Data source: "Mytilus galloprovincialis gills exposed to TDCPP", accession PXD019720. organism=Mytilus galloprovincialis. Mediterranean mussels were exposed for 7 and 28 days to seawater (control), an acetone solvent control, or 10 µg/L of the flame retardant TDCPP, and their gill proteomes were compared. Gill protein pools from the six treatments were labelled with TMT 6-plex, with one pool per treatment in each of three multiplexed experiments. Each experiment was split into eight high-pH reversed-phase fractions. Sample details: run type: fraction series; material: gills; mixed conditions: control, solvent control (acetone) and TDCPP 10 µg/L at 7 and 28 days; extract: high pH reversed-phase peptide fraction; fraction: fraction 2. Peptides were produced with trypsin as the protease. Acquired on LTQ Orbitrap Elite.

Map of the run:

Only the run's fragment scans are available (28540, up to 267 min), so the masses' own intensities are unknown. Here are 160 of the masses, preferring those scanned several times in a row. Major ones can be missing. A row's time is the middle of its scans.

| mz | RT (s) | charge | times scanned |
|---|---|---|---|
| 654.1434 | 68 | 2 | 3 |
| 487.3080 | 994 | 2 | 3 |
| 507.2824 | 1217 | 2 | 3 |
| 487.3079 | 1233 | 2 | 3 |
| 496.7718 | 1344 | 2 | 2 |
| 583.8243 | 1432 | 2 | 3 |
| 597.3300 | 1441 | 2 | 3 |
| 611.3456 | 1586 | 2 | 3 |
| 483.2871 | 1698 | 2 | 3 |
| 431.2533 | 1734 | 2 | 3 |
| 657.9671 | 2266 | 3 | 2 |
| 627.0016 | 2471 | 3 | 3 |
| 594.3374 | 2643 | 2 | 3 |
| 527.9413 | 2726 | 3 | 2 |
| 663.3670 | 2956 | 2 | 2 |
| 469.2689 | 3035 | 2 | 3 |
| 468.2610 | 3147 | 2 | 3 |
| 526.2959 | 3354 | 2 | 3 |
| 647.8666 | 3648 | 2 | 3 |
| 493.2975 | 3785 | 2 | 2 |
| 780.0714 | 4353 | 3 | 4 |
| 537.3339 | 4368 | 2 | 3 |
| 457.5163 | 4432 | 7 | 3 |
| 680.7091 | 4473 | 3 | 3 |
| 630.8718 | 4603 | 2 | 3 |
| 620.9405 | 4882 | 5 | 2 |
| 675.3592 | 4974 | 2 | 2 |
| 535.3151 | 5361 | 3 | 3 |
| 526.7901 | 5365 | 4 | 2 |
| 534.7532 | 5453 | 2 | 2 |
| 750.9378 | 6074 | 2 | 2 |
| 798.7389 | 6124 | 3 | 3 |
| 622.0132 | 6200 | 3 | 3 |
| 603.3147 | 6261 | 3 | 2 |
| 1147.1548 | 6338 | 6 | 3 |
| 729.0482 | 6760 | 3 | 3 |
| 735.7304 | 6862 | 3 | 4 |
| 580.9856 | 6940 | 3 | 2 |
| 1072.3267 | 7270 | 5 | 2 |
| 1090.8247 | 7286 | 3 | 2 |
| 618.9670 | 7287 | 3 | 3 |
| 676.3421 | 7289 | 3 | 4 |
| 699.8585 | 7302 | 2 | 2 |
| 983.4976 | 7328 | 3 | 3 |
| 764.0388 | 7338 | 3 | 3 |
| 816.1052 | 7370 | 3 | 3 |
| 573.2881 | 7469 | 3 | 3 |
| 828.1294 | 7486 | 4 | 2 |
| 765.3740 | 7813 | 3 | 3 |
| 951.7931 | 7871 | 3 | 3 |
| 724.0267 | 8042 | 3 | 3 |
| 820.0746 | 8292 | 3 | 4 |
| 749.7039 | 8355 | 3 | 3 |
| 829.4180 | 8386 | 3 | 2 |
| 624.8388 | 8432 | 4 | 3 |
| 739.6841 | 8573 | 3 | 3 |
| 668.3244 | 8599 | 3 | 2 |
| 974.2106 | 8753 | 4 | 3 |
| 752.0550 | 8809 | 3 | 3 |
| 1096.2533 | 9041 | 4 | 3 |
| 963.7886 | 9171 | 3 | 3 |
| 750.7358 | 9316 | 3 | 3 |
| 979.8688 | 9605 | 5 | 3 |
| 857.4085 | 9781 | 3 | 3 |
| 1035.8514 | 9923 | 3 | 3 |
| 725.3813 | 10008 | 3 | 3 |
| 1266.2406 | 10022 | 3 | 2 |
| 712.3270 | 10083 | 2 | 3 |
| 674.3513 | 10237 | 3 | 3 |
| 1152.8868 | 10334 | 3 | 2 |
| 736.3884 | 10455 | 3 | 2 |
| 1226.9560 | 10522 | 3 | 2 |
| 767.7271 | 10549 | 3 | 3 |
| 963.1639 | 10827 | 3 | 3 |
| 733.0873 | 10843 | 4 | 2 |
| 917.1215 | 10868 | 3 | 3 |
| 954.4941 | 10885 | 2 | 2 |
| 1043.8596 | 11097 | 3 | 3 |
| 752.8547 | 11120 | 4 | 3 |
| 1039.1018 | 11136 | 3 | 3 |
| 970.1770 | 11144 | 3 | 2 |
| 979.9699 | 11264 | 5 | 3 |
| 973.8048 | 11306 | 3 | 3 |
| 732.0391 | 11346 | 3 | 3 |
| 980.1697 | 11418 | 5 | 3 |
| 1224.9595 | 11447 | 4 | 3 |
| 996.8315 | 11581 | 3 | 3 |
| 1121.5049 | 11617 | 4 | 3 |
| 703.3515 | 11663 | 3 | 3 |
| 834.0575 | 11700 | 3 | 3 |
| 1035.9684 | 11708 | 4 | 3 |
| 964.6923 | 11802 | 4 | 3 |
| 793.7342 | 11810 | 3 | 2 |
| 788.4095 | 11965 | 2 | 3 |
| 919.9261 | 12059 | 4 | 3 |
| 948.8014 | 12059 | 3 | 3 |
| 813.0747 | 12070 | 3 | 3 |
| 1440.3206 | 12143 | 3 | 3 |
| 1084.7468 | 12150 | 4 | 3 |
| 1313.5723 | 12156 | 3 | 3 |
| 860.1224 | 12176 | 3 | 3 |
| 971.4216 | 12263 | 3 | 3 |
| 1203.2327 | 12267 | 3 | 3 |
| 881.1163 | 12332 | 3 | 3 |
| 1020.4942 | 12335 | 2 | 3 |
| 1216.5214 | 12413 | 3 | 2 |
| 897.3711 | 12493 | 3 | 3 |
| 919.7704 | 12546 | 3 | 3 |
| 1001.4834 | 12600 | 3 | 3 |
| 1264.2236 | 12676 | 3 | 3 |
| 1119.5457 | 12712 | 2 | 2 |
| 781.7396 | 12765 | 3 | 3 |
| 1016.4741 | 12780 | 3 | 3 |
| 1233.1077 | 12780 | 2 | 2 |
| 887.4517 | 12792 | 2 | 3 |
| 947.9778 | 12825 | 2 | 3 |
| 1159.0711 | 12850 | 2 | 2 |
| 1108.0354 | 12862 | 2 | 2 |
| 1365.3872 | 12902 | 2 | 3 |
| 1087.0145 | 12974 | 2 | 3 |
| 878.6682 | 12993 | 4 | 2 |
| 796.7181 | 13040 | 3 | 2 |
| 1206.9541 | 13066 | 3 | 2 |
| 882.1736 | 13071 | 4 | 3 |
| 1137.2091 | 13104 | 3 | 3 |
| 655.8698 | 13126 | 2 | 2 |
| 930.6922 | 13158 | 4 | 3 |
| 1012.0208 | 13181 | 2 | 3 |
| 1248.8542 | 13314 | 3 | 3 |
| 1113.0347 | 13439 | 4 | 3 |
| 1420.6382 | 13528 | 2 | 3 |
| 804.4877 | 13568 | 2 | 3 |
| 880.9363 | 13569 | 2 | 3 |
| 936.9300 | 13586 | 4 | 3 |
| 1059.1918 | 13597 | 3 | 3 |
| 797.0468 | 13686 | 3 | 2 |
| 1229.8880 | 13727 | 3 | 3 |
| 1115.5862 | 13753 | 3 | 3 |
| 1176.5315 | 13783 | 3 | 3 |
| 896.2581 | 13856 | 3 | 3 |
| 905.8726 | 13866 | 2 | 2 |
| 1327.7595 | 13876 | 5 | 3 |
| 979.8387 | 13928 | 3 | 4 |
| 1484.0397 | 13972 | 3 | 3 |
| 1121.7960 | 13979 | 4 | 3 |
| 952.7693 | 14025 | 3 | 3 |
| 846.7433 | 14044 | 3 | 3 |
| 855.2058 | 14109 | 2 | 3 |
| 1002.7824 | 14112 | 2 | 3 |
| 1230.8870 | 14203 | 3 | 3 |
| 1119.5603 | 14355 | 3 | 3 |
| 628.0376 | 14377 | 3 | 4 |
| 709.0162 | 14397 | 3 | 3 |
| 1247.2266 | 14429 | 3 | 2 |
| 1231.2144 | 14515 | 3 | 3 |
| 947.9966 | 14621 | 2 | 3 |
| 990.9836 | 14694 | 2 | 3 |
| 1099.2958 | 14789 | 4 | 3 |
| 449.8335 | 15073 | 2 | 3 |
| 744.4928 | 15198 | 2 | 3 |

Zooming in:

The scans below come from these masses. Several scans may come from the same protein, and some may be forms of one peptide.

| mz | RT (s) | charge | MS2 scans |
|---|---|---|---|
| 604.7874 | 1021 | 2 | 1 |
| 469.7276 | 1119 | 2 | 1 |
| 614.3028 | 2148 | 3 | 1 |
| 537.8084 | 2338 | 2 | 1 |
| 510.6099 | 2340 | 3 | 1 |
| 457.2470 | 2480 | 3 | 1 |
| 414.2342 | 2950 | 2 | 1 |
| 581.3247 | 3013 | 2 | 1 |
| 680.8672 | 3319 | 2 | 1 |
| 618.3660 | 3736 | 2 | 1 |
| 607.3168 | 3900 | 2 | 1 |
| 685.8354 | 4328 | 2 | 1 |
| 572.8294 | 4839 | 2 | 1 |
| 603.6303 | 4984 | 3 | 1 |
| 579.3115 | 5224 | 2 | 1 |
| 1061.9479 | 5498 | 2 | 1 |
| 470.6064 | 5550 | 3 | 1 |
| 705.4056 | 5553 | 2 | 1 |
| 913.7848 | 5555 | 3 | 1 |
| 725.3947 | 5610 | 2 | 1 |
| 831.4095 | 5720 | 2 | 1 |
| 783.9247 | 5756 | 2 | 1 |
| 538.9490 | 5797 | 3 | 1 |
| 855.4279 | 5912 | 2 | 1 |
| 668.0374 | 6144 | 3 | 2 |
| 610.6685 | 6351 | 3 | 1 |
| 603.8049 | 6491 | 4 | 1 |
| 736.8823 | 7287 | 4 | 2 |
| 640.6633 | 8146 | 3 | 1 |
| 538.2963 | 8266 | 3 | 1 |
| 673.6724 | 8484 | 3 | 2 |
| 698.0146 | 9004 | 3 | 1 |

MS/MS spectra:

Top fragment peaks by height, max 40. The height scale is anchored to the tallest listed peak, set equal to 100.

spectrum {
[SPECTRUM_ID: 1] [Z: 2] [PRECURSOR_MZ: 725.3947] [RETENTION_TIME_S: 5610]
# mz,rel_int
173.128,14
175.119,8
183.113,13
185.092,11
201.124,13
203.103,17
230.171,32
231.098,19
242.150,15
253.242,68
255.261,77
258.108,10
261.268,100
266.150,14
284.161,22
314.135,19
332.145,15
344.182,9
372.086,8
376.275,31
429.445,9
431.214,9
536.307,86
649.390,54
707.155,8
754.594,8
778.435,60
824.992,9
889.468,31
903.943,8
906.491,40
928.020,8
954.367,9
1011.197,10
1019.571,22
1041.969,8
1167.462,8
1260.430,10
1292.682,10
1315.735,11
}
Potential peptides:
1) VTTELQEIC[Carbamidomethyl]K[TMT6plex] (99%)
From: 14-3-3 protein epsilon (MGAL_10B065428, A0A8B6HIS2)
Interpreted peaks: a2 = 173.128, b2-H2O = 183.113, TT-H2O internal = 185.092, b2 = 201.124, TT internal = 203.103, tag ion = 230.171, TE internal = 231.098, LQ internal = 242.150, QE internal = 258.108, b3-H2O = 284.161, TTE-H2O internal = 314.135, TTE internal = 332.145, TEL internal = 344.182, y1 = 376.275, b4 = 431.214, y2 = 536.307, y3 = 649.390, y4 = 778.435, y5-NH3 = 889.468, y5 = 906.491, y6 = 1019.571

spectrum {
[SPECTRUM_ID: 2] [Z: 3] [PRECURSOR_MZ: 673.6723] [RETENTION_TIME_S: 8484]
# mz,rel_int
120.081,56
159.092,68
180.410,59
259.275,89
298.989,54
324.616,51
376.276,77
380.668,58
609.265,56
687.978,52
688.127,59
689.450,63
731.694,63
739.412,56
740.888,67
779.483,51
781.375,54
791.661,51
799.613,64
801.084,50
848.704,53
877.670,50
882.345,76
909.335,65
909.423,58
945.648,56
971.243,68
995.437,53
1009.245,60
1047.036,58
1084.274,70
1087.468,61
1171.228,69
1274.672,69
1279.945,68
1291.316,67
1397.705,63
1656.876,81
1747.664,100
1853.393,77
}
Potential peptides:
1) DHDIQGDTLVWEAYK[TMT6plex] (70%)
From: Reticulocalbin-3 (MGAL_10B092212B, A0A8B6GTM1), if the peptide is right
Interpreted peaks: imm(W) = 159.092, y1 = 376.276, b5 = 609.265, y4 = 739.412, b8 = 882.345, b9 = 995.437

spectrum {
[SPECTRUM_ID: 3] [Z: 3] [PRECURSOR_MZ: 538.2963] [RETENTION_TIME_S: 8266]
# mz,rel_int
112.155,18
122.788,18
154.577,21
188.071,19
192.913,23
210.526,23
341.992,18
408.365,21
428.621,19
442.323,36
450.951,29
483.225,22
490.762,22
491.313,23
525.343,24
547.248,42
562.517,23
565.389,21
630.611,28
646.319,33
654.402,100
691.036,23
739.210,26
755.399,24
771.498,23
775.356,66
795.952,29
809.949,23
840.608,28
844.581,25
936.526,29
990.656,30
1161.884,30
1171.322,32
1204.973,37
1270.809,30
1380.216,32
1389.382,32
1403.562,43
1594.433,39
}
Potential peptides:
1) [TMT6plex]-VIPDALEVENER (90%)
From: Lethal(2) giant larvae protein (MGAL_10B072131, A0A8B6C4P6)
Interpreted peaks: b2 = 442.323, y4 = 547.248, y5 = 646.319, b4 = 654.402, y6 = 775.356

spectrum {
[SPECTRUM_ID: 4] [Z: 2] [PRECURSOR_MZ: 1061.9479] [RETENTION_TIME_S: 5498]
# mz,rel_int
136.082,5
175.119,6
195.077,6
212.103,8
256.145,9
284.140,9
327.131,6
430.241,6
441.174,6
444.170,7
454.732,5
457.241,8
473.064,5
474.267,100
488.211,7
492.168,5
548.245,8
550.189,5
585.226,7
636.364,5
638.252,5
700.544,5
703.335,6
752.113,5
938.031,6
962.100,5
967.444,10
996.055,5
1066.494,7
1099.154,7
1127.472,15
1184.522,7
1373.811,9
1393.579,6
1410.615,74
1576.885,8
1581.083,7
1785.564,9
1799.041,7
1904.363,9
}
Potential peptides:
1) NPDNSGQPWC[Carbamidomethyl]YTNDPTTR (99%)
From: Uncharacterized protein (MGAL_10B067132, A0A8B6CJ24)
Interpreted peaks: y1 = 175.119, b2-NH3 = 195.077, b2 = 212.103, PW-CO internal = 256.145, PW internal = 284.140, b3 = 327.131, b4 = 441.174, PWC[Carbamidomethyl] internal = 444.170, y4-NH3 = 457.241, y4 = 474.267, b6 = 585.226, y6 = 703.335, y8 = 967.444, y9 = 1127.472, y11-NH3 = 1393.579, y11 = 1410.615

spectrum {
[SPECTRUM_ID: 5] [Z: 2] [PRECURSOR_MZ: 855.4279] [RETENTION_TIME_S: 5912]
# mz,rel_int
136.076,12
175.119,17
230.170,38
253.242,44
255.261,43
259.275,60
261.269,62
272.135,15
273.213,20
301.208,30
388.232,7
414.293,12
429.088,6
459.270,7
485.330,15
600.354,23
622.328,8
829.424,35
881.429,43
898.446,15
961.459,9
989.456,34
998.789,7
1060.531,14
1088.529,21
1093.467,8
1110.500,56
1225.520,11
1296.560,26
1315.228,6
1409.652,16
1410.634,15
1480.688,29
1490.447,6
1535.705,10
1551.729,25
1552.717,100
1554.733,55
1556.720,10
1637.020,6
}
Potential peptides:
1) [TMT6plex]-ALADNDC[Carbamidomethyl]VYAVNR (99%)
From: Patched 1 (MGAL_10B005736, A0A8B6DY98)
Interpreted peaks: imm(Y) = 136.076, y1 = 175.119, tag ion = 230.170, y2-NH3 = 272.135, a1 = 273.213, b1 = 301.208, y3 = 388.232, b2 = 414.293, y4 = 459.270, b3 = 485.330, b4 = 600.354, y5 = 622.328, b6 = 829.424, y7 = 881.429, a7 = 961.459, b7 = 989.456, a8 = 1060.531, b8 = 1088.529, y9-NH3 = 1093.467, y9 = 1110.500, y10 = 1225.520, y11 = 1296.560, y12 = 1409.652

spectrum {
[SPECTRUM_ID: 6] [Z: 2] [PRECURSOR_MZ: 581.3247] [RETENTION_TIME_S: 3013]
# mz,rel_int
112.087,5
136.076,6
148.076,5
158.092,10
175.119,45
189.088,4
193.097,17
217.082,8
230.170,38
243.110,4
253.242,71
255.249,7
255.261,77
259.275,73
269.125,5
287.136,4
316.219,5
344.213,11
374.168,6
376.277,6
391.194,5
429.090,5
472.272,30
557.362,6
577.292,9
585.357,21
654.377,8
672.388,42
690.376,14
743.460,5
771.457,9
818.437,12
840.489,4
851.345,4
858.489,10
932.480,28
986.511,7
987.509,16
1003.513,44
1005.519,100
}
Potential peptides:
1) [TMT6plex]-NQLSVSER (99%)
From: Paramyosin (O96064)
Interpreted peaks: imm(R-NH3) = 112.087, y1-NH3 = 158.092, y1 = 175.119, tag ion = 230.170, y2-NH3 = 287.136, a1 = 316.219, b1 = 344.213, y3-NH3 = 374.168, y3 = 391.194, b2 = 472.272, a3 = 557.362, y5 = 577.292, b3 = 585.357, b4-H2O = 654.377, b4 = 672.388, y6 = 690.376, a5 = 743.460, b5 = 771.457, y7 = 818.437, b6 = 858.489

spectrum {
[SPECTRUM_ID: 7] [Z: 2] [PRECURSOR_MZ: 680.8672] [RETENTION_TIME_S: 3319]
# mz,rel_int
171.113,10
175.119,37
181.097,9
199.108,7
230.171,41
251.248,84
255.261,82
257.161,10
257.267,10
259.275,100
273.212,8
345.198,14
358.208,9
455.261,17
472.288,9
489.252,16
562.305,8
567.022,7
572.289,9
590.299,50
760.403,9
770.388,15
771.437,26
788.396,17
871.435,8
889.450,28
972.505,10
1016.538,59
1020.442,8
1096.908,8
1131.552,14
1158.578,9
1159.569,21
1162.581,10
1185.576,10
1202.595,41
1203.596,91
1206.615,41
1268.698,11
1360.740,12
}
Potential peptides:
1) [TMT6plex]-DGSTPTTPTVR (99%)
From: eIF4G (A0A140D2S1)
Interpreted peaks: y1 = 175.119, tag ion = 230.171, y2-NH3 = 257.161, b1 = 345.198, y3-NH3 = 358.208, y4-NH3 = 455.261, y4 = 472.288, b3 = 489.252, a4 = 562.305, b4-H2O = 572.289, b4 = 590.299, a6 = 760.403, b6-H2O = 770.388, y7 = 771.437, b6 = 788.396, b7-H2O = 871.435, b7 = 889.450, y10 = 1016.538

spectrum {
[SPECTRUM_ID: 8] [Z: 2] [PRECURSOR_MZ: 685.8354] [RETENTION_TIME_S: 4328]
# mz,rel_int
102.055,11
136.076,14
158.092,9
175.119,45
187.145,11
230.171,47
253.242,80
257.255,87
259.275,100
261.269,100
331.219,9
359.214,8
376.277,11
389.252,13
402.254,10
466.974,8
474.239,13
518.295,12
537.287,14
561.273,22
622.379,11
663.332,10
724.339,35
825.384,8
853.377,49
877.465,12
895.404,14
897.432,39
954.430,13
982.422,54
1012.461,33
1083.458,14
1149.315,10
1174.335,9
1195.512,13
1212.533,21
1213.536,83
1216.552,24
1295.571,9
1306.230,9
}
Potential peptides:
1) [TMT6plex]-EDSYEETIR (99%)
From: Tropomyosin (P91958)
Interpreted peaks: imm(E) = 102.055, imm(Y) = 136.076, y1-NH3 = 158.092, y1 = 175.119, tag ion = 230.171, a1 = 331.219, b1 = 359.214, y3 = 389.252, b2 = 474.239, y4 = 518.295, b3 = 561.273, b4 = 724.339, a5 = 825.384, b5 = 853.377, y7 = 897.432, a6 = 954.430, b6 = 982.422, y8 = 1012.461

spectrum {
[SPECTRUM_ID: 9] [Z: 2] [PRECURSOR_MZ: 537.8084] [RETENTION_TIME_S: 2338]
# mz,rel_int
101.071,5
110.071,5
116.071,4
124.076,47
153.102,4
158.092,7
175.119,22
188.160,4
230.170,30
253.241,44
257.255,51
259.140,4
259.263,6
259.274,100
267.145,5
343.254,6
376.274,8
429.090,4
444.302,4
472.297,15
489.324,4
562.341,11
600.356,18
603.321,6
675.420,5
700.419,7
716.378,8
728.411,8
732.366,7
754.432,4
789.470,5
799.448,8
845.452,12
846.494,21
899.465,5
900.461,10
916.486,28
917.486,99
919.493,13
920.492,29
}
Potential peptides:
1) [TMT6plex]-LEQQATR (90%)
From: SH3 domain-containing protein (MGAL_10B074270, A0A8B6F175)
Interpreted peaks: imm(Q) = 101.071, y1-NH3 = 158.092, y1 = 175.119, tag ion = 230.170, y2-NH3 = 259.140, b1 = 343.254, a2 = 444.302, b2 = 472.297, b3 = 600.356, y5 = 603.321, a4 = 700.419, b4 = 728.411, y6 = 732.366, b5 = 799.448

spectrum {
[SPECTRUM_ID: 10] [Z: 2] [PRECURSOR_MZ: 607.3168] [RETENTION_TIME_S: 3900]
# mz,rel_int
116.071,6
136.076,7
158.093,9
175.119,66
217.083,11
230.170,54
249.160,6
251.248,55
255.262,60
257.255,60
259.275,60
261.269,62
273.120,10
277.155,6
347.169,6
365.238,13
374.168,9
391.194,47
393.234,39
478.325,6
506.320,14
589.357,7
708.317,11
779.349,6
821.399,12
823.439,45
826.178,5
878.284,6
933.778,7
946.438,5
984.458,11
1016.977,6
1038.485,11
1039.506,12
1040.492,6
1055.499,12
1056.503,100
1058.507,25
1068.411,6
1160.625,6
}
Potential peptides:
1) [TMT6plex]-YITTDTDR (90%)
From: Reticulocalbin-3 (MGAL_10B092212B, A0A8B6GTM1)
Interpreted peaks: imm(Y) = 136.076, y1-NH3 = 158.093, y1 = 175.119, tag ion = 230.170, y2-NH3 = 273.120, a1 = 365.238, y3-NH3 = 374.168, y3 = 391.194, b1 = 393.234, a2 = 478.325, b2 = 506.320, b3-H2O = 589.357, y6 = 708.317, y7 = 821.399, b5 = 823.439, b7 = 1039.506

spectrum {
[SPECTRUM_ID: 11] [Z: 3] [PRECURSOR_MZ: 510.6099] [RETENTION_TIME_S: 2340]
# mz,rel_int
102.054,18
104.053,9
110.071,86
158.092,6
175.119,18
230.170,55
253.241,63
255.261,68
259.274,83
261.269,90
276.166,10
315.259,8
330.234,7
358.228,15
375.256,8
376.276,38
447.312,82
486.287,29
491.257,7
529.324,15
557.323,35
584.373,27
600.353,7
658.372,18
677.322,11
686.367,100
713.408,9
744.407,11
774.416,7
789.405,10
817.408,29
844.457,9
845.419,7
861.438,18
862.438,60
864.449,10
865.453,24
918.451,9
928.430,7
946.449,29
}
Potential peptides:
1) [TMT6plex]-QQAEMEHAK[TMT6plex] (99%)
From: Glycerol-3-phosphate dehydrogenase (MGAL_10B063927, A0A8B6FJG6)
Interpreted peaks: imm(E) = 102.054, imm(M) = 104.053, imm(H) = 110.071, tag ion = 230.170, a1 = 330.234, b1 = 358.228, y1 = 376.276, y2 = 447.312, b2 = 486.287, a3 = 529.324, b3 = 557.323, y3 = 584.373, a4 = 658.372, b4 = 686.367, y4 = 713.408, b5 = 817.408, y5 = 844.457, a6 = 918.451, b6-H2O = 928.430, b6 = 946.449

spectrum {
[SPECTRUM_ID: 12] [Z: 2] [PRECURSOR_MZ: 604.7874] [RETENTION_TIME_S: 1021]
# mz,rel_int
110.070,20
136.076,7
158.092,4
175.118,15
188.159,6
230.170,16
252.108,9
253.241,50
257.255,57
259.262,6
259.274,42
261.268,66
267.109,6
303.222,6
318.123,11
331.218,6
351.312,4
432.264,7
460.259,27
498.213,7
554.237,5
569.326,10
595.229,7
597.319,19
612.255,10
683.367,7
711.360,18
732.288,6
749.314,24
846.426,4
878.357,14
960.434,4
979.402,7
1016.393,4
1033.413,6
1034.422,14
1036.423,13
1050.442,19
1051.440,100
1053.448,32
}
Potential peptides:
1) [TMT6plex]-TEHNYC[Carbamidomethyl]R (99%)
From: Uncharacterized protein (MGAL_10B067132, A0A8B6CJ24)
Interpreted peaks: imm(H) = 110.070, imm(Y) = 136.076, y1-NH3 = 158.092, y1 = 175.118, tag ion = 230.170, a1 = 303.222, y2-NH3 = 318.123, b1 = 331.218, a2 = 432.264, b2 = 460.259, y3 = 498.213, a3 = 569.326, y4-NH3 = 595.229, b3 = 597.319, y4 = 612.255, a4 = 683.367, b4 = 711.360, y5-NH3 = 732.288, y5 = 749.314, y6 = 878.357

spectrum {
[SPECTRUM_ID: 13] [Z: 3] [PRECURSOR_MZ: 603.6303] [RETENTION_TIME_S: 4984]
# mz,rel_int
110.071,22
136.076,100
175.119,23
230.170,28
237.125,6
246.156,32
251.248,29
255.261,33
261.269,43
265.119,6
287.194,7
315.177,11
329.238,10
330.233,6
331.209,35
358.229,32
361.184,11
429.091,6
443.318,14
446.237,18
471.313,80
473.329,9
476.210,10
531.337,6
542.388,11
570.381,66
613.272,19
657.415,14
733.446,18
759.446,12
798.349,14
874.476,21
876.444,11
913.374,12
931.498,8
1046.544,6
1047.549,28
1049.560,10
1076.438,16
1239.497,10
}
Potential peptides:
1) [TMT6plex]-GALVYYDGQHDDAR (99%)
From: Glycerol-3-phosphate dehydrogenase (MGAL_10B063927, A0A8B6FJG6)
Interpreted peaks: imm(H) = 110.071, imm(Y) = 136.076, y1 = 175.119, tag ion = 230.170, y2 = 246.156, b1 = 287.194, a2 = 330.233, b2 = 358.229, y3 = 361.184, a3 = 443.318, b3 = 471.313, y4 = 476.210, a4 = 542.388, b4 = 570.381, y5 = 613.272, b5 = 733.446, y7 = 798.349, y8 = 913.374, y9 = 1076.438, y10 = 1239.497

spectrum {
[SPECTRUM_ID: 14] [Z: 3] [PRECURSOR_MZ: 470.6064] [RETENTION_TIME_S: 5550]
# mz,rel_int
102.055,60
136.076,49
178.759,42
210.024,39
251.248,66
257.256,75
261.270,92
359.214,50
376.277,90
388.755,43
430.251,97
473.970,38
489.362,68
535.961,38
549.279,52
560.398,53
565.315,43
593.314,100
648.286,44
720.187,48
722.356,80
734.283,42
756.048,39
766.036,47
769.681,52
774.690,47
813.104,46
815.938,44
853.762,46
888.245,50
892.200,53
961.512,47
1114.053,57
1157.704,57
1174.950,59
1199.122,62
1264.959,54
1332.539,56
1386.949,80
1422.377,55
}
Potential peptides:
1) [TMT6plex]-EAYEQALK[TMT6plex] (99%)
From: 14-3-3 protein epsilon (MGAL_10B065428, A0A8B6HIS2)
Interpreted peaks: imm(E) = 102.055, imm(Y) = 136.076, b1 = 359.214, y1 = 376.277, b2 = 430.251, y2 = 489.362, y3 = 560.398, a3 = 565.315, b3 = 593.314, b4 = 722.356

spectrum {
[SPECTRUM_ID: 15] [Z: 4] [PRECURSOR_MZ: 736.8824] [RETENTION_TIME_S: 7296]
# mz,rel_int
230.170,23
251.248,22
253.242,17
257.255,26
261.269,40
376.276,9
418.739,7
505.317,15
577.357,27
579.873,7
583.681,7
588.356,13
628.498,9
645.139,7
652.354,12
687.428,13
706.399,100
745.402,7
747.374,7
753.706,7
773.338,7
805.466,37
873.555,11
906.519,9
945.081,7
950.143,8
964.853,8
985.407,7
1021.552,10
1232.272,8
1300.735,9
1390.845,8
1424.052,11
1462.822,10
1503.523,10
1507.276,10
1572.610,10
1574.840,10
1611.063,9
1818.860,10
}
Potential peptides:
1) [TMT6plex]-YLAEVTDEDGAEGK[TMT6plex]QEVM[Oxidation]EK[TMT6plex] (90%)
From: 14-3-3 protein epsilon (MGAL_10B065428, A0A8B6HIS2)
Interpreted peaks: tag ion = 230.170, y1 = 376.276, y2 = 505.317, b3 = 577.357, y3-CH4SO = 588.356, y3 = 652.354, y4-CH4SO = 687.428, b4 = 706.399, b5 = 805.466, b6 = 906.519, b7 = 1021.552

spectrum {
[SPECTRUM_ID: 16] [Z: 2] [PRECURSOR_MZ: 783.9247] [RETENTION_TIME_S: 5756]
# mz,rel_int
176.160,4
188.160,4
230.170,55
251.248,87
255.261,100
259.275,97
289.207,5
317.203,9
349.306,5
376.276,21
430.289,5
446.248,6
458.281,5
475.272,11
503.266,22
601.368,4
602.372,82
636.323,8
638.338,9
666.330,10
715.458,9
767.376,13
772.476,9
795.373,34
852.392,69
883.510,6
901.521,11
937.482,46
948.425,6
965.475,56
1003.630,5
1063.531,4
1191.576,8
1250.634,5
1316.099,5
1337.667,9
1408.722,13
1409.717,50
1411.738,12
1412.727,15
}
Potential peptides:
1) [TMT6plex]-SGEYEGLPEK[TMT6plex] (99%)
From: Formimidoyltransferase-cyclodeaminase (MGAL_10B006279, A0A8B6BG81)
Interpreted peaks: tag ion = 230.170, a1 = 289.207, b1 = 317.203, y1 = 376.276, a3 = 475.272, b3 = 503.266, y3 = 602.372, a4 = 638.338, b4 = 666.330, y4 = 715.458, a5 = 767.376, y5 = 772.476, b5 = 795.373, b6 = 852.392, y6-H2O = 883.510, y6 = 901.521, a7 = 937.482, b7 = 965.475, b9 = 1191.576

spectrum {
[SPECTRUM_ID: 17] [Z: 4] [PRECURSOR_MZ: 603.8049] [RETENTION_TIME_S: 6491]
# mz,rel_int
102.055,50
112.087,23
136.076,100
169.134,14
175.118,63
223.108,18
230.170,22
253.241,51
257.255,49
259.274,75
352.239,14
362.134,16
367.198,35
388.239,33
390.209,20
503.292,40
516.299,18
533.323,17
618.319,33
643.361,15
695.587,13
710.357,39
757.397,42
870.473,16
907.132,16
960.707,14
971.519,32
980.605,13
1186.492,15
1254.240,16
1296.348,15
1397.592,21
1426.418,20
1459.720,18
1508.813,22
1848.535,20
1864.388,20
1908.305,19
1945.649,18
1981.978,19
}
Potential peptides:
1) [TMT6plex]-ASQREDSYEETIRDLTNR (90%)
From: Tropomyosin (P91958)
Interpreted peaks: imm(E) = 102.055, imm(R-NH3) = 112.087, imm(Y) = 136.076, y1 = 175.118, tag ion = 230.170, b2 = 388.239, y3 = 390.209, y4 = 503.292, b3 = 516.299, y5 = 618.319, y6-NH3 = 757.397, y7-NH3 = 870.473, y8-NH3 = 971.519

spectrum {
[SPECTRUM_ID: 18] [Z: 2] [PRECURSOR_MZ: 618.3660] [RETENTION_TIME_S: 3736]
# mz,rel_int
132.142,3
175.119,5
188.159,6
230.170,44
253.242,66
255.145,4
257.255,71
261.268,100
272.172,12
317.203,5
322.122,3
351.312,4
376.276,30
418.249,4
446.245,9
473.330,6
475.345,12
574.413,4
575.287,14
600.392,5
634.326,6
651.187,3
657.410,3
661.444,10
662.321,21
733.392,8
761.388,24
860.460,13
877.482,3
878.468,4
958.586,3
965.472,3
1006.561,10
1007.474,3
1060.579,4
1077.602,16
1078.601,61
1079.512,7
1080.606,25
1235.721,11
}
Potential peptides:
1) [TMT6plex]-SEESVVK[TMT6plex] (99%)
From: eIF4G (A0A140D2S1)
Interpreted peaks: tag ion = 230.170, b1 = 317.203, y1 = 376.276, a2 = 418.249, b2 = 446.245, y2 = 475.345, y3 = 574.413, b3 = 575.287, a4 = 634.326, y4 = 661.444, b4 = 662.321, a5 = 733.392, b5 = 761.388, b6 = 860.460, p = 1235.721

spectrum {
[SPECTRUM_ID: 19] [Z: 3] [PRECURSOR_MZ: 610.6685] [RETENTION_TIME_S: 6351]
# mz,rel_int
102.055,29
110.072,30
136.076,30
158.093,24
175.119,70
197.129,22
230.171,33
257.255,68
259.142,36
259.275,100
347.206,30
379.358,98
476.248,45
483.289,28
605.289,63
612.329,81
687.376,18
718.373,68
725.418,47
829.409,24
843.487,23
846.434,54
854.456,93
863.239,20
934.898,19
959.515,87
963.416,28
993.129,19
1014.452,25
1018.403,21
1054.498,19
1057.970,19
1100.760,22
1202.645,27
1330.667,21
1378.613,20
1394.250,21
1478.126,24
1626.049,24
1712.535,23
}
Potential peptides:
1) [TMT6plex]-NRELELQLEEATR (99%)
From: Paramyosin (O96064)
Interpreted peaks: imm(E) = 102.055, y1-NH3 = 158.093, y1 = 175.119, tag ion = 230.171, y2-NH3 = 259.142, y3 = 347.206, y4 = 476.248, b2-NH3 = 483.289, y5 = 605.289, b3-NH3 = 612.329, y6 = 718.373, b4-NH3 = 725.418, y7-NH3 = 829.409, y7 = 846.434, b5-NH3 = 854.456, y8 = 959.515

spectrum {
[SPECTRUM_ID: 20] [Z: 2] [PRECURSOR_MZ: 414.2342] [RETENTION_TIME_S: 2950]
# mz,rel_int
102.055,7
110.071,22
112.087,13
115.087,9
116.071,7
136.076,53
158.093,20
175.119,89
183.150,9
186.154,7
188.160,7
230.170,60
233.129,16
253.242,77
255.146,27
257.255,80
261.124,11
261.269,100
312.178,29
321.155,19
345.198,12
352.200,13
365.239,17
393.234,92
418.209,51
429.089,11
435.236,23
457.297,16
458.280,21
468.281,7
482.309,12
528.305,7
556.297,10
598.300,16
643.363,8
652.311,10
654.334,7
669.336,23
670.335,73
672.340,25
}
Potential peptides: none found

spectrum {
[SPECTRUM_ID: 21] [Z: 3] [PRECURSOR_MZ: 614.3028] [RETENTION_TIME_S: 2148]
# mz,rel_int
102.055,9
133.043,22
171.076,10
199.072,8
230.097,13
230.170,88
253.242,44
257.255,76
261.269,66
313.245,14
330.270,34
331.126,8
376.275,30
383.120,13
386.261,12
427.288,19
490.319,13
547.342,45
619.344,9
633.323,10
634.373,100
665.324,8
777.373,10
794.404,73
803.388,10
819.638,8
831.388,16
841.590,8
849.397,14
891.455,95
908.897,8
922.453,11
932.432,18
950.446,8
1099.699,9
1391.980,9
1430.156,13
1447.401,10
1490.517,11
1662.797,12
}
Potential peptides:
1) ESDC[Carbamidomethyl]K[TMT6plex]TPC[Carbamidomethyl]SGNK[TMT6plex] (99%)
From: Uncharacterized protein (MGAL_10B067132, A0A8B6CJ24)
Interpreted peaks: a1 = 102.055, imm(C(cam)) = 133.043, b2-H2O = 199.072, tag ion = 230.170, y1 = 376.275, y2 = 490.319, y3 = 547.342, C[Carbamidomethyl]K[TMT6plex]T internal = 619.344, DC[Carbamidomethyl]K[TMT6plex] internal = 633.323, y4 = 634.373, y5-NH3 = 777.373, y5 = 794.404, b5-H2O = 831.388, b5 = 849.397, y6 = 891.455, a6 = 922.453, b6-H2O = 932.432, b6 = 950.446

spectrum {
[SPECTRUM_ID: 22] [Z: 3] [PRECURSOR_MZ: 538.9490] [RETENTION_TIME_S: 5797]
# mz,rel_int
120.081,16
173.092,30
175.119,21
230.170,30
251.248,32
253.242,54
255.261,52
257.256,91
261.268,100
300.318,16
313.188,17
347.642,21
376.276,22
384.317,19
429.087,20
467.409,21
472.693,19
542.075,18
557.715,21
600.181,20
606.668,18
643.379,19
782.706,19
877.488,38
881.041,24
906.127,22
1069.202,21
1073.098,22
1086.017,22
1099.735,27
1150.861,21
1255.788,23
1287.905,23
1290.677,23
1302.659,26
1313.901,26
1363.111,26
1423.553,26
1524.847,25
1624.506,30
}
Potential peptides: no confident match

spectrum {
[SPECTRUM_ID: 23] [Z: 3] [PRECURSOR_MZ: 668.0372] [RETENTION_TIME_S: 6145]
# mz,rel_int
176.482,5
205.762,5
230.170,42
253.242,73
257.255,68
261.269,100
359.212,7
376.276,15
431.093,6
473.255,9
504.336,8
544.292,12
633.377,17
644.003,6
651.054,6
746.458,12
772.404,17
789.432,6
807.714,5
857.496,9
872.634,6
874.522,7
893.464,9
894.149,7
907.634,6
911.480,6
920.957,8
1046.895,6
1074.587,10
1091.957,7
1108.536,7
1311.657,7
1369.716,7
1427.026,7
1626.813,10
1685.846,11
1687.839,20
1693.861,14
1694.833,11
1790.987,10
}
Potential peptides:
1) [TMT6plex]-ENALDRAEQLEQK[TMT6plex] (99%)
From: Tropomyosin (P91958)
Interpreted peaks: tag ion = 230.170, b1 = 359.212, y1 = 376.276, b2 = 473.255, y2 = 504.336, b3 = 544.292, y3 = 633.377, y4 = 746.458, b5 = 772.404, y5-NH3 = 857.496, y5 = 874.522, b6-NH3 = 911.480, y7 = 1074.587, b10 = 1369.716, b12 = 1626.813

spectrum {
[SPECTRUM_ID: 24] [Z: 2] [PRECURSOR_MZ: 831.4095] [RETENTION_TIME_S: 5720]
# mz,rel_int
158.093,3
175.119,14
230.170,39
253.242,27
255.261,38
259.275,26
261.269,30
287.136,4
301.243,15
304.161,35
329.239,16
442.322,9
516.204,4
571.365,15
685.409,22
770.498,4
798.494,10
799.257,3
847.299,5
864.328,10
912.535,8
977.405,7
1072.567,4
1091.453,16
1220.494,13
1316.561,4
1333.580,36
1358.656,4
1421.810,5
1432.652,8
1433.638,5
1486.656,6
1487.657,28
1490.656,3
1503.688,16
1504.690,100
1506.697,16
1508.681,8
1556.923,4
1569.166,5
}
Potential peptides:
1) [TMT6plex]-VLENLNC[Carbamidomethyl]GNDER (99%)
From: Tropomyosin (P91958)
Interpreted peaks: y1-NH3 = 158.093, y1 = 175.119, tag ion = 230.170, y2-NH3 = 287.136, a1 = 301.243, y2 = 304.161, b1 = 329.239, b2 = 442.322, y4-NH3 = 516.204, b3 = 571.365, b4 = 685.409, a5 = 770.498, b5 = 798.494, y7-NH3 = 847.299, y7 = 864.328, b6 = 912.535, y8 = 977.405, b7 = 1072.567, y9 = 1091.453, y10 = 1220.494, y11-NH3 = 1316.561, y11 = 1333.580, b10 = 1358.656

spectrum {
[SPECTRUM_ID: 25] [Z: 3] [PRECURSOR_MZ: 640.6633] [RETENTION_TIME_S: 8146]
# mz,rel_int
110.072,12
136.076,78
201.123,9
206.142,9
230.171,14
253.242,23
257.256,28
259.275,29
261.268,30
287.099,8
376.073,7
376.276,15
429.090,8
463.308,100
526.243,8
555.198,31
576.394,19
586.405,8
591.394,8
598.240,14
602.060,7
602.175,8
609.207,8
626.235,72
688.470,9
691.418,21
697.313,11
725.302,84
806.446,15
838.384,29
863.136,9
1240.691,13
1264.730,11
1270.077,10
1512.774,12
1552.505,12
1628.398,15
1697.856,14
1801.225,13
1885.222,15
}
Potential peptides:
1) DNGMHAVIIYDDLSK[TMT6plex] (99%)
From: ATP synthase subunit alpha (MGAL_10B056553, A0A8B6CRC1)
Interpreted peaks: imm(H) = 110.072, imm(Y) = 136.076, LS internal = 201.123, tag ion = 230.171, b3 = 287.099, y1 = 376.276, y2 = 463.308, b5 = 555.198, y3 = 576.394, a6 = 598.240, b6-NH3 = 609.207, b6 = 626.235, y4 = 691.418, a7 = 697.313, b7 = 725.302, y5 = 806.446, b8 = 838.384

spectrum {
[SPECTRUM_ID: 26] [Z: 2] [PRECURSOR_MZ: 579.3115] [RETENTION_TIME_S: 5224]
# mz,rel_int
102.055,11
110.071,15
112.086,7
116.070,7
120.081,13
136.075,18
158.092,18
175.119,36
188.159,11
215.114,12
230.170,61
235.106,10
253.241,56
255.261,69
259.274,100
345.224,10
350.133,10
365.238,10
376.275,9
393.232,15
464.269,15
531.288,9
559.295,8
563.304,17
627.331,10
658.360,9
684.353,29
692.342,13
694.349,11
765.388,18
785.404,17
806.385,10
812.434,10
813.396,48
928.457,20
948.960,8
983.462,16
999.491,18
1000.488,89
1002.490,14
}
Potential peptides:
1) [TMT6plex]-YAYGELGR (99%)
From: peptidylprolyl isomerase (MGAL_10B054611, A0A8B6D5D3)
Interpreted peaks: imm(E) = 102.055, imm(R-NH3) = 112.086, imm(Y) = 136.075, y1-NH3 = 158.092, y1 = 175.119, y2-NH3 = 215.114, tag ion = 230.170, y3 = 345.224, YGE internal = 350.133, a1 = 365.238, b1 = 393.232, b2 = 464.269, y5 = 531.288, b3 = 627.331, b4 = 684.353, y6 = 694.349, y7 = 765.388, a5 = 785.404, b5 = 813.396

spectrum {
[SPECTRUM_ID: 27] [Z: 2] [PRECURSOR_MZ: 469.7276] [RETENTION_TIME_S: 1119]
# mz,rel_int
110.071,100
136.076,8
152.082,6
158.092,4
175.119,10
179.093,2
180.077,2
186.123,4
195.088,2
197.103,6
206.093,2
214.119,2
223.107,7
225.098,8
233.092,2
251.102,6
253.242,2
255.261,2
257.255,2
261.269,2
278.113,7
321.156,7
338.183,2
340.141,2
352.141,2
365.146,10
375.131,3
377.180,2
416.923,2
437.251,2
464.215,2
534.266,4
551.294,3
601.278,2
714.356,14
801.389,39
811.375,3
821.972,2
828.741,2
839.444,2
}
Potential peptides:
1) HSYNVYR (99%)
From: Paramyosin (O96064)
Interpreted peaks: imm(H) = 110.071, imm(Y) = 136.076, y1-NH3 = 158.092, y1 = 175.119, NV-CO internal = 186.123, a2 = 197.103, NV internal = 214.119, SY-CO internal = 223.107, b2 = 225.098, SY-H2O internal = 233.092, SY internal = 251.102, YN internal = 278.113, y2-NH3 = 321.156, y2 = 338.183, SYN internal = 365.146, YNV internal = 377.180, y3 = 437.251, SYNV internal = 464.215, y4-NH3 = 534.266, y4 = 551.294, b5 = 601.278, y5 = 714.356, y6 = 801.389

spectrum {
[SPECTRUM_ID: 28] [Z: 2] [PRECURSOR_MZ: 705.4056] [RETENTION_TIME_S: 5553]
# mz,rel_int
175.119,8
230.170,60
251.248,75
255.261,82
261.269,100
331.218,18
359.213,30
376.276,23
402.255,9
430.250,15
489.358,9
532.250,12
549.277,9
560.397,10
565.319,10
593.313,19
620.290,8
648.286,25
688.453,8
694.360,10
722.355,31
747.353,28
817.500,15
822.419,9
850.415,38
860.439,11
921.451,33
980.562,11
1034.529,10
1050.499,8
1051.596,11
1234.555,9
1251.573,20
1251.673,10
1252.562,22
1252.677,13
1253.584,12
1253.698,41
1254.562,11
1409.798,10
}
The same neutral mass as scan 14, in a different charge state and at about the same time. Shared peaks include that scan's b1, b2, b3, b4, y1, y2 and y3.
Potential peptides:
1) [TMT6plex]-EAYEQALK[TMT6plex] (99%)
From: 14-3-3 protein epsilon (MGAL_10B065428, A0A8B6HIS2)
Interpreted peaks: tag ion = 230.170, a1 = 331.218, b1 = 359.213, y1 = 376.276, a2 = 402.255, b2 = 430.250, y2 = 489.358, y3 = 560.397, a3 = 565.319, b3 = 593.313, y4 = 688.453, a4 = 694.360, b4 = 722.355, y5 = 817.500, a5 = 822.419, b5 = 850.415, b6 = 921.451, y6 = 980.562, b7 = 1034.529, y7 = 1051.596, p = 1409.798
Probably mixed in: [TMT6plex]-EC[Carbamidomethyl]EVLPNYR/2 at m/z 704.86, with y1 = 175.119, y4 = 549.277, b3 = 648.286, b4 = 747.353, b5 = 860.439, y8 = 1050.499

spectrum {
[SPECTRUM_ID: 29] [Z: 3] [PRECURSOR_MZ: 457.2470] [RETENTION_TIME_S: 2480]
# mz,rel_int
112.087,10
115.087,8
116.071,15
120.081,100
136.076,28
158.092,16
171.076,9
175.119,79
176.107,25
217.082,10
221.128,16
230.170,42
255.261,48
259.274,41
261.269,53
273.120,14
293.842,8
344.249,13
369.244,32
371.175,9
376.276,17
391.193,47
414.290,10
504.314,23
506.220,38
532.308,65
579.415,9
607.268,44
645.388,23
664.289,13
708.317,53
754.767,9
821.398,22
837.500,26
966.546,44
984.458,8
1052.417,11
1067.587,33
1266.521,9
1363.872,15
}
Relative to scan 10, the neutral mass is about 156.10 Da heavier. Recurring here: scan 10's y1, y3, y6 and y7.
Potential peptides:
1) [TMT6plex]-RYITTDTDR (99%)
From: Reticulocalbin-3 (MGAL_10B092212B, A0A8B6GTM1)
Interpreted peaks: imm(R-NH3) = 112.087, imm(Y) = 136.076, y1-NH3 = 158.092, y1 = 175.119, tag ion = 230.170, y2-NH3 = 273.120, y3 = 391.193, y4 = 506.220, b2-NH3 = 532.308, y5 = 607.268, b3-NH3 = 645.388, y6 = 708.317, y7 = 821.398, y8 = 984.458

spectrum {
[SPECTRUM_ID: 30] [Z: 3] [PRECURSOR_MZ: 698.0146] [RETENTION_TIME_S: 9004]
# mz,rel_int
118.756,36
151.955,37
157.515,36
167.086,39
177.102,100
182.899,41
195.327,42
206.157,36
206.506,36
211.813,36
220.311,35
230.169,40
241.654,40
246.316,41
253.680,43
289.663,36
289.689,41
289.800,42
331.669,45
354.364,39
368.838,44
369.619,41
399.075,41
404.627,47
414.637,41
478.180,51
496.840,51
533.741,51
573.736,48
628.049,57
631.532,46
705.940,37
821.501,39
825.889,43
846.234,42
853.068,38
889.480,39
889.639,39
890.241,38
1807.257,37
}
Potential peptides: unassigned

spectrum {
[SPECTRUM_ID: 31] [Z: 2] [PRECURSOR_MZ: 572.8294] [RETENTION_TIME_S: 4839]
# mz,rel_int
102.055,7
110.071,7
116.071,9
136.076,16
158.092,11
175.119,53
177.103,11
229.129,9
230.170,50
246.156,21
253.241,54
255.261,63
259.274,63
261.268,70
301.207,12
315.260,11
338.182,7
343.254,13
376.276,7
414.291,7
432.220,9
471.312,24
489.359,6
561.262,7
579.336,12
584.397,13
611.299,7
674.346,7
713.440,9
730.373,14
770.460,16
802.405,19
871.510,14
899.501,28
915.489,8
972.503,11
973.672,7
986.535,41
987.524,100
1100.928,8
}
Potential peptides:
1) [TMT6plex]-LQLEGEAR (99%)
From: Coiled-coil domain-containing protein (MGAL_10B045617, A0A8B6H8A5)
Interpreted peaks: imm(E) = 102.055, y1-NH3 = 158.092, y1 = 175.119, y2-NH3 = 229.129, tag ion = 230.170, y2 = 246.156, a1 = 315.260, b1 = 343.254, y4 = 432.220, b2 = 471.312, y5 = 561.262, b3 = 584.397, y6 = 674.346, b4 = 713.440, b5 = 770.460, y7 = 802.405, a6 = 871.510, b6 = 899.501

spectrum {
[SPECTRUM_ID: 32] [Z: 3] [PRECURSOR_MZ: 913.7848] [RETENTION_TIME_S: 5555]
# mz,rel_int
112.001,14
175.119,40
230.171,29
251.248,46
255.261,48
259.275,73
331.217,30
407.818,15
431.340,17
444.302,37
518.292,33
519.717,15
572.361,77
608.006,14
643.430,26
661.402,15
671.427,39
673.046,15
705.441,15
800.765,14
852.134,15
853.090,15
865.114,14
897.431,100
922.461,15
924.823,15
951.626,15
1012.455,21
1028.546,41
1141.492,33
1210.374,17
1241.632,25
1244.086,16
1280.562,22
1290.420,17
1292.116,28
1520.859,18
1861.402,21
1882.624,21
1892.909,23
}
Compared with scan 8, the neutral mass is about 1368.68 Da heavier. Shared peaks include that scan's y1, y4, y7 and y8.
Potential peptides:
1) [TMT6plex]-TLQVQNDQASQREDSYEETIR (99%)
From: Tropomyosin (P91958)
Interpreted peaks: y1 = 175.119, tag ion = 230.171, b1 = 331.217, b2 = 444.302, y4 = 518.292, b3 = 572.361, a4 = 643.430, b4 = 671.427, y7 = 897.431, y8 = 1012.455, b7 = 1028.546, y9 = 1141.492, y10-NH3 = 1280.562

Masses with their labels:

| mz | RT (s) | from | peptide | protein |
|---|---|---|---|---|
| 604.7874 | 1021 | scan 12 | [TMT6plex]-TEHNYC[Carbamidomethyl]R | Uncharacterized protein (A0A8B6CJ24) |
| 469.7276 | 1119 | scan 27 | HSYNVYR | Paramyosin (O96064) |
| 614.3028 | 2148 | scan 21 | ESDC[Carbamidomethyl]K[TMT6plex]TPC[Carbamidomethyl]SGNK[TMT6plex] | Uncharacterized protein (A0A8B6CJ24) |
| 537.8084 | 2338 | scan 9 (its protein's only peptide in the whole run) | [TMT6plex]-LEQQATR | SH3 domain-containing protein (A0A8B6F175) (rests on one peptide) |
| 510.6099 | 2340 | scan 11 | [TMT6plex]-QQAEMEHAK[TMT6plex] | Glycerol-3-phosphate dehydrogenase (A0A8B6FJG6) |
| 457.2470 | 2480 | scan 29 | [TMT6plex]-RYITTDTDR | Reticulocalbin-3 (A0A8B6GTM1) |
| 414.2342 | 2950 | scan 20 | unassigned | - |
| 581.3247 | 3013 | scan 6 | [TMT6plex]-NQLSVSER | Paramyosin (O96064) |
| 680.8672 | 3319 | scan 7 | [TMT6plex]-DGSTPTTPTVR | eIF4G (A0A140D2S1) |
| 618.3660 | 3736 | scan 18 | [TMT6plex]-SEESVVK[TMT6plex] | eIF4G (A0A140D2S1) |
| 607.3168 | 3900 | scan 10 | [TMT6plex]-YITTDTDR | Reticulocalbin-3 (A0A8B6GTM1) |
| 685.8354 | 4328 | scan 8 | [TMT6plex]-EDSYEETIR | Tropomyosin (P91958) |
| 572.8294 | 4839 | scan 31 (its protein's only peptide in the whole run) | [TMT6plex]-LQLEGEAR | Coiled-coil domain-containing protein (A0A8B6H8A5) (rests on one peptide) |
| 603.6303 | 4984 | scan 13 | [TMT6plex]-GALVYYDGQHDDAR | Glycerol-3-phosphate dehydrogenase (A0A8B6FJG6) |
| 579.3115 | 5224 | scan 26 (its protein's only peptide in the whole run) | [TMT6plex]-YAYGELGR | peptidylprolyl isomerase (A0A8B6D5D3) (rests on one peptide) |
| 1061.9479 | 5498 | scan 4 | NPDNSGQPWC[Carbamidomethyl]YTNDPTTR | Uncharacterized protein (A0A8B6CJ24) |
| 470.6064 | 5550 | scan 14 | [TMT6plex]-EAYEQALK[TMT6plex] | 14-3-3 protein epsilon (A0A8B6HIS2) |
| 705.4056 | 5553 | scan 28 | [TMT6plex]-EAYEQALK[TMT6plex] | 14-3-3 protein epsilon (A0A8B6HIS2) |
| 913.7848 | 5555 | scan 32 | [TMT6plex]-TLQVQNDQASQREDSYEETIR | Tropomyosin (P91958) |
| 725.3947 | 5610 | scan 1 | VTTELQEIC[Carbamidomethyl]K[TMT6plex] | 14-3-3 protein epsilon (A0A8B6HIS2) |
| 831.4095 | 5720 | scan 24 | [TMT6plex]-VLENLNC[Carbamidomethyl]GNDER | Tropomyosin (P91958) |
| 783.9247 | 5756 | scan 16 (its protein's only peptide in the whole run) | [TMT6plex]-SGEYEGLPEK[TMT6plex] | Formimidoyltransferase-cyclodeaminase (A0A8B6BG81) (rests on one peptide) |
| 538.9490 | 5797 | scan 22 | unassigned | - |
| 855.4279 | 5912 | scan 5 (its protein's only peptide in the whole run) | [TMT6plex]-ALADNDC[Carbamidomethyl]VYAVNR | Patched 1 (A0A8B6DY98) (rests on one peptide) |
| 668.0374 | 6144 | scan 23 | [TMT6plex]-ENALDRAEQLEQK[TMT6plex] | Tropomyosin (P91958) |
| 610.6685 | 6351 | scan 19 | [TMT6plex]-NRELELQLEEATR | Paramyosin (O96064) |
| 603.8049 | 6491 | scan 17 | [TMT6plex]-ASQREDSYEETIRDLTNR | Tropomyosin (P91958) |
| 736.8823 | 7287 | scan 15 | [TMT6plex]-YLAEVTDEDGAEGK[TMT6plex]QEVM[Oxidation]EK[TMT6plex] | 14-3-3 protein epsilon (A0A8B6HIS2) |
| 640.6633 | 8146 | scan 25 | DNGMHAVIIYDDLSK[TMT6plex] | ATP synthase subunit alpha (A0A8B6CRC1) |
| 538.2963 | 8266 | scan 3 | [TMT6plex]-VIPDALEVENER | Lethal(2) giant larvae protein (A0A8B6C4P6) |
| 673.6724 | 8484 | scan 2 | DHDIQGDTLVWEAYK[TMT6plex] (uncertain) | Reticulocalbin-3 (A0A8B6GTM1), if the peptide is right |
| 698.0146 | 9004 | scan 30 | unassigned | - |

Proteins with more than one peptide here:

- Scans 1, 14, 15 and 28: 3 peptides of 14-3-3 protein epsilon (MGAL_10B065428, A0A8B6HIS2). These scans cover residues 93-102, 140-159 and 166-173 of its 260 residues.
- Scans 4, 12 and 21: 3 peptides of Uncharacterized protein (MGAL_10B067132, A0A8B6CJ24). These scans cover residues 56-67 and 578-602 of its 736 residues.
- Scans 6, 19 and 27: 3 peptides of Paramyosin (O96064). These scans cover residues 20-26, 576-588 and 595-602 of its 864 residues.
- Scans 7 and 18: 2 peptides of eIF4G (A0A140D2S1). These scans cover residues 521-527 and 1498-1508 of its 1672 residues.
- Scans 8, 17, 23, 24 and 32: 5 peptides of Tropomyosin (P91958). These scans cover residues 16-28, 129-140 and 206-231 of its 284 residues.
- Scans 10 and 29: 2 peptides of Reticulocalbin-3 (MGAL_10B092212B, A0A8B6GTM1). These scans cover residues 109-117 of its 320 residues. Scan 2 may belong here too.
- Scans 11 and 13: 2 peptides of Glycerol-3-phosphate dehydrogenase (MGAL_10B063927, A0A8B6FJG6). These scans cover residues 315-328 and 689-697 of its 822 residues.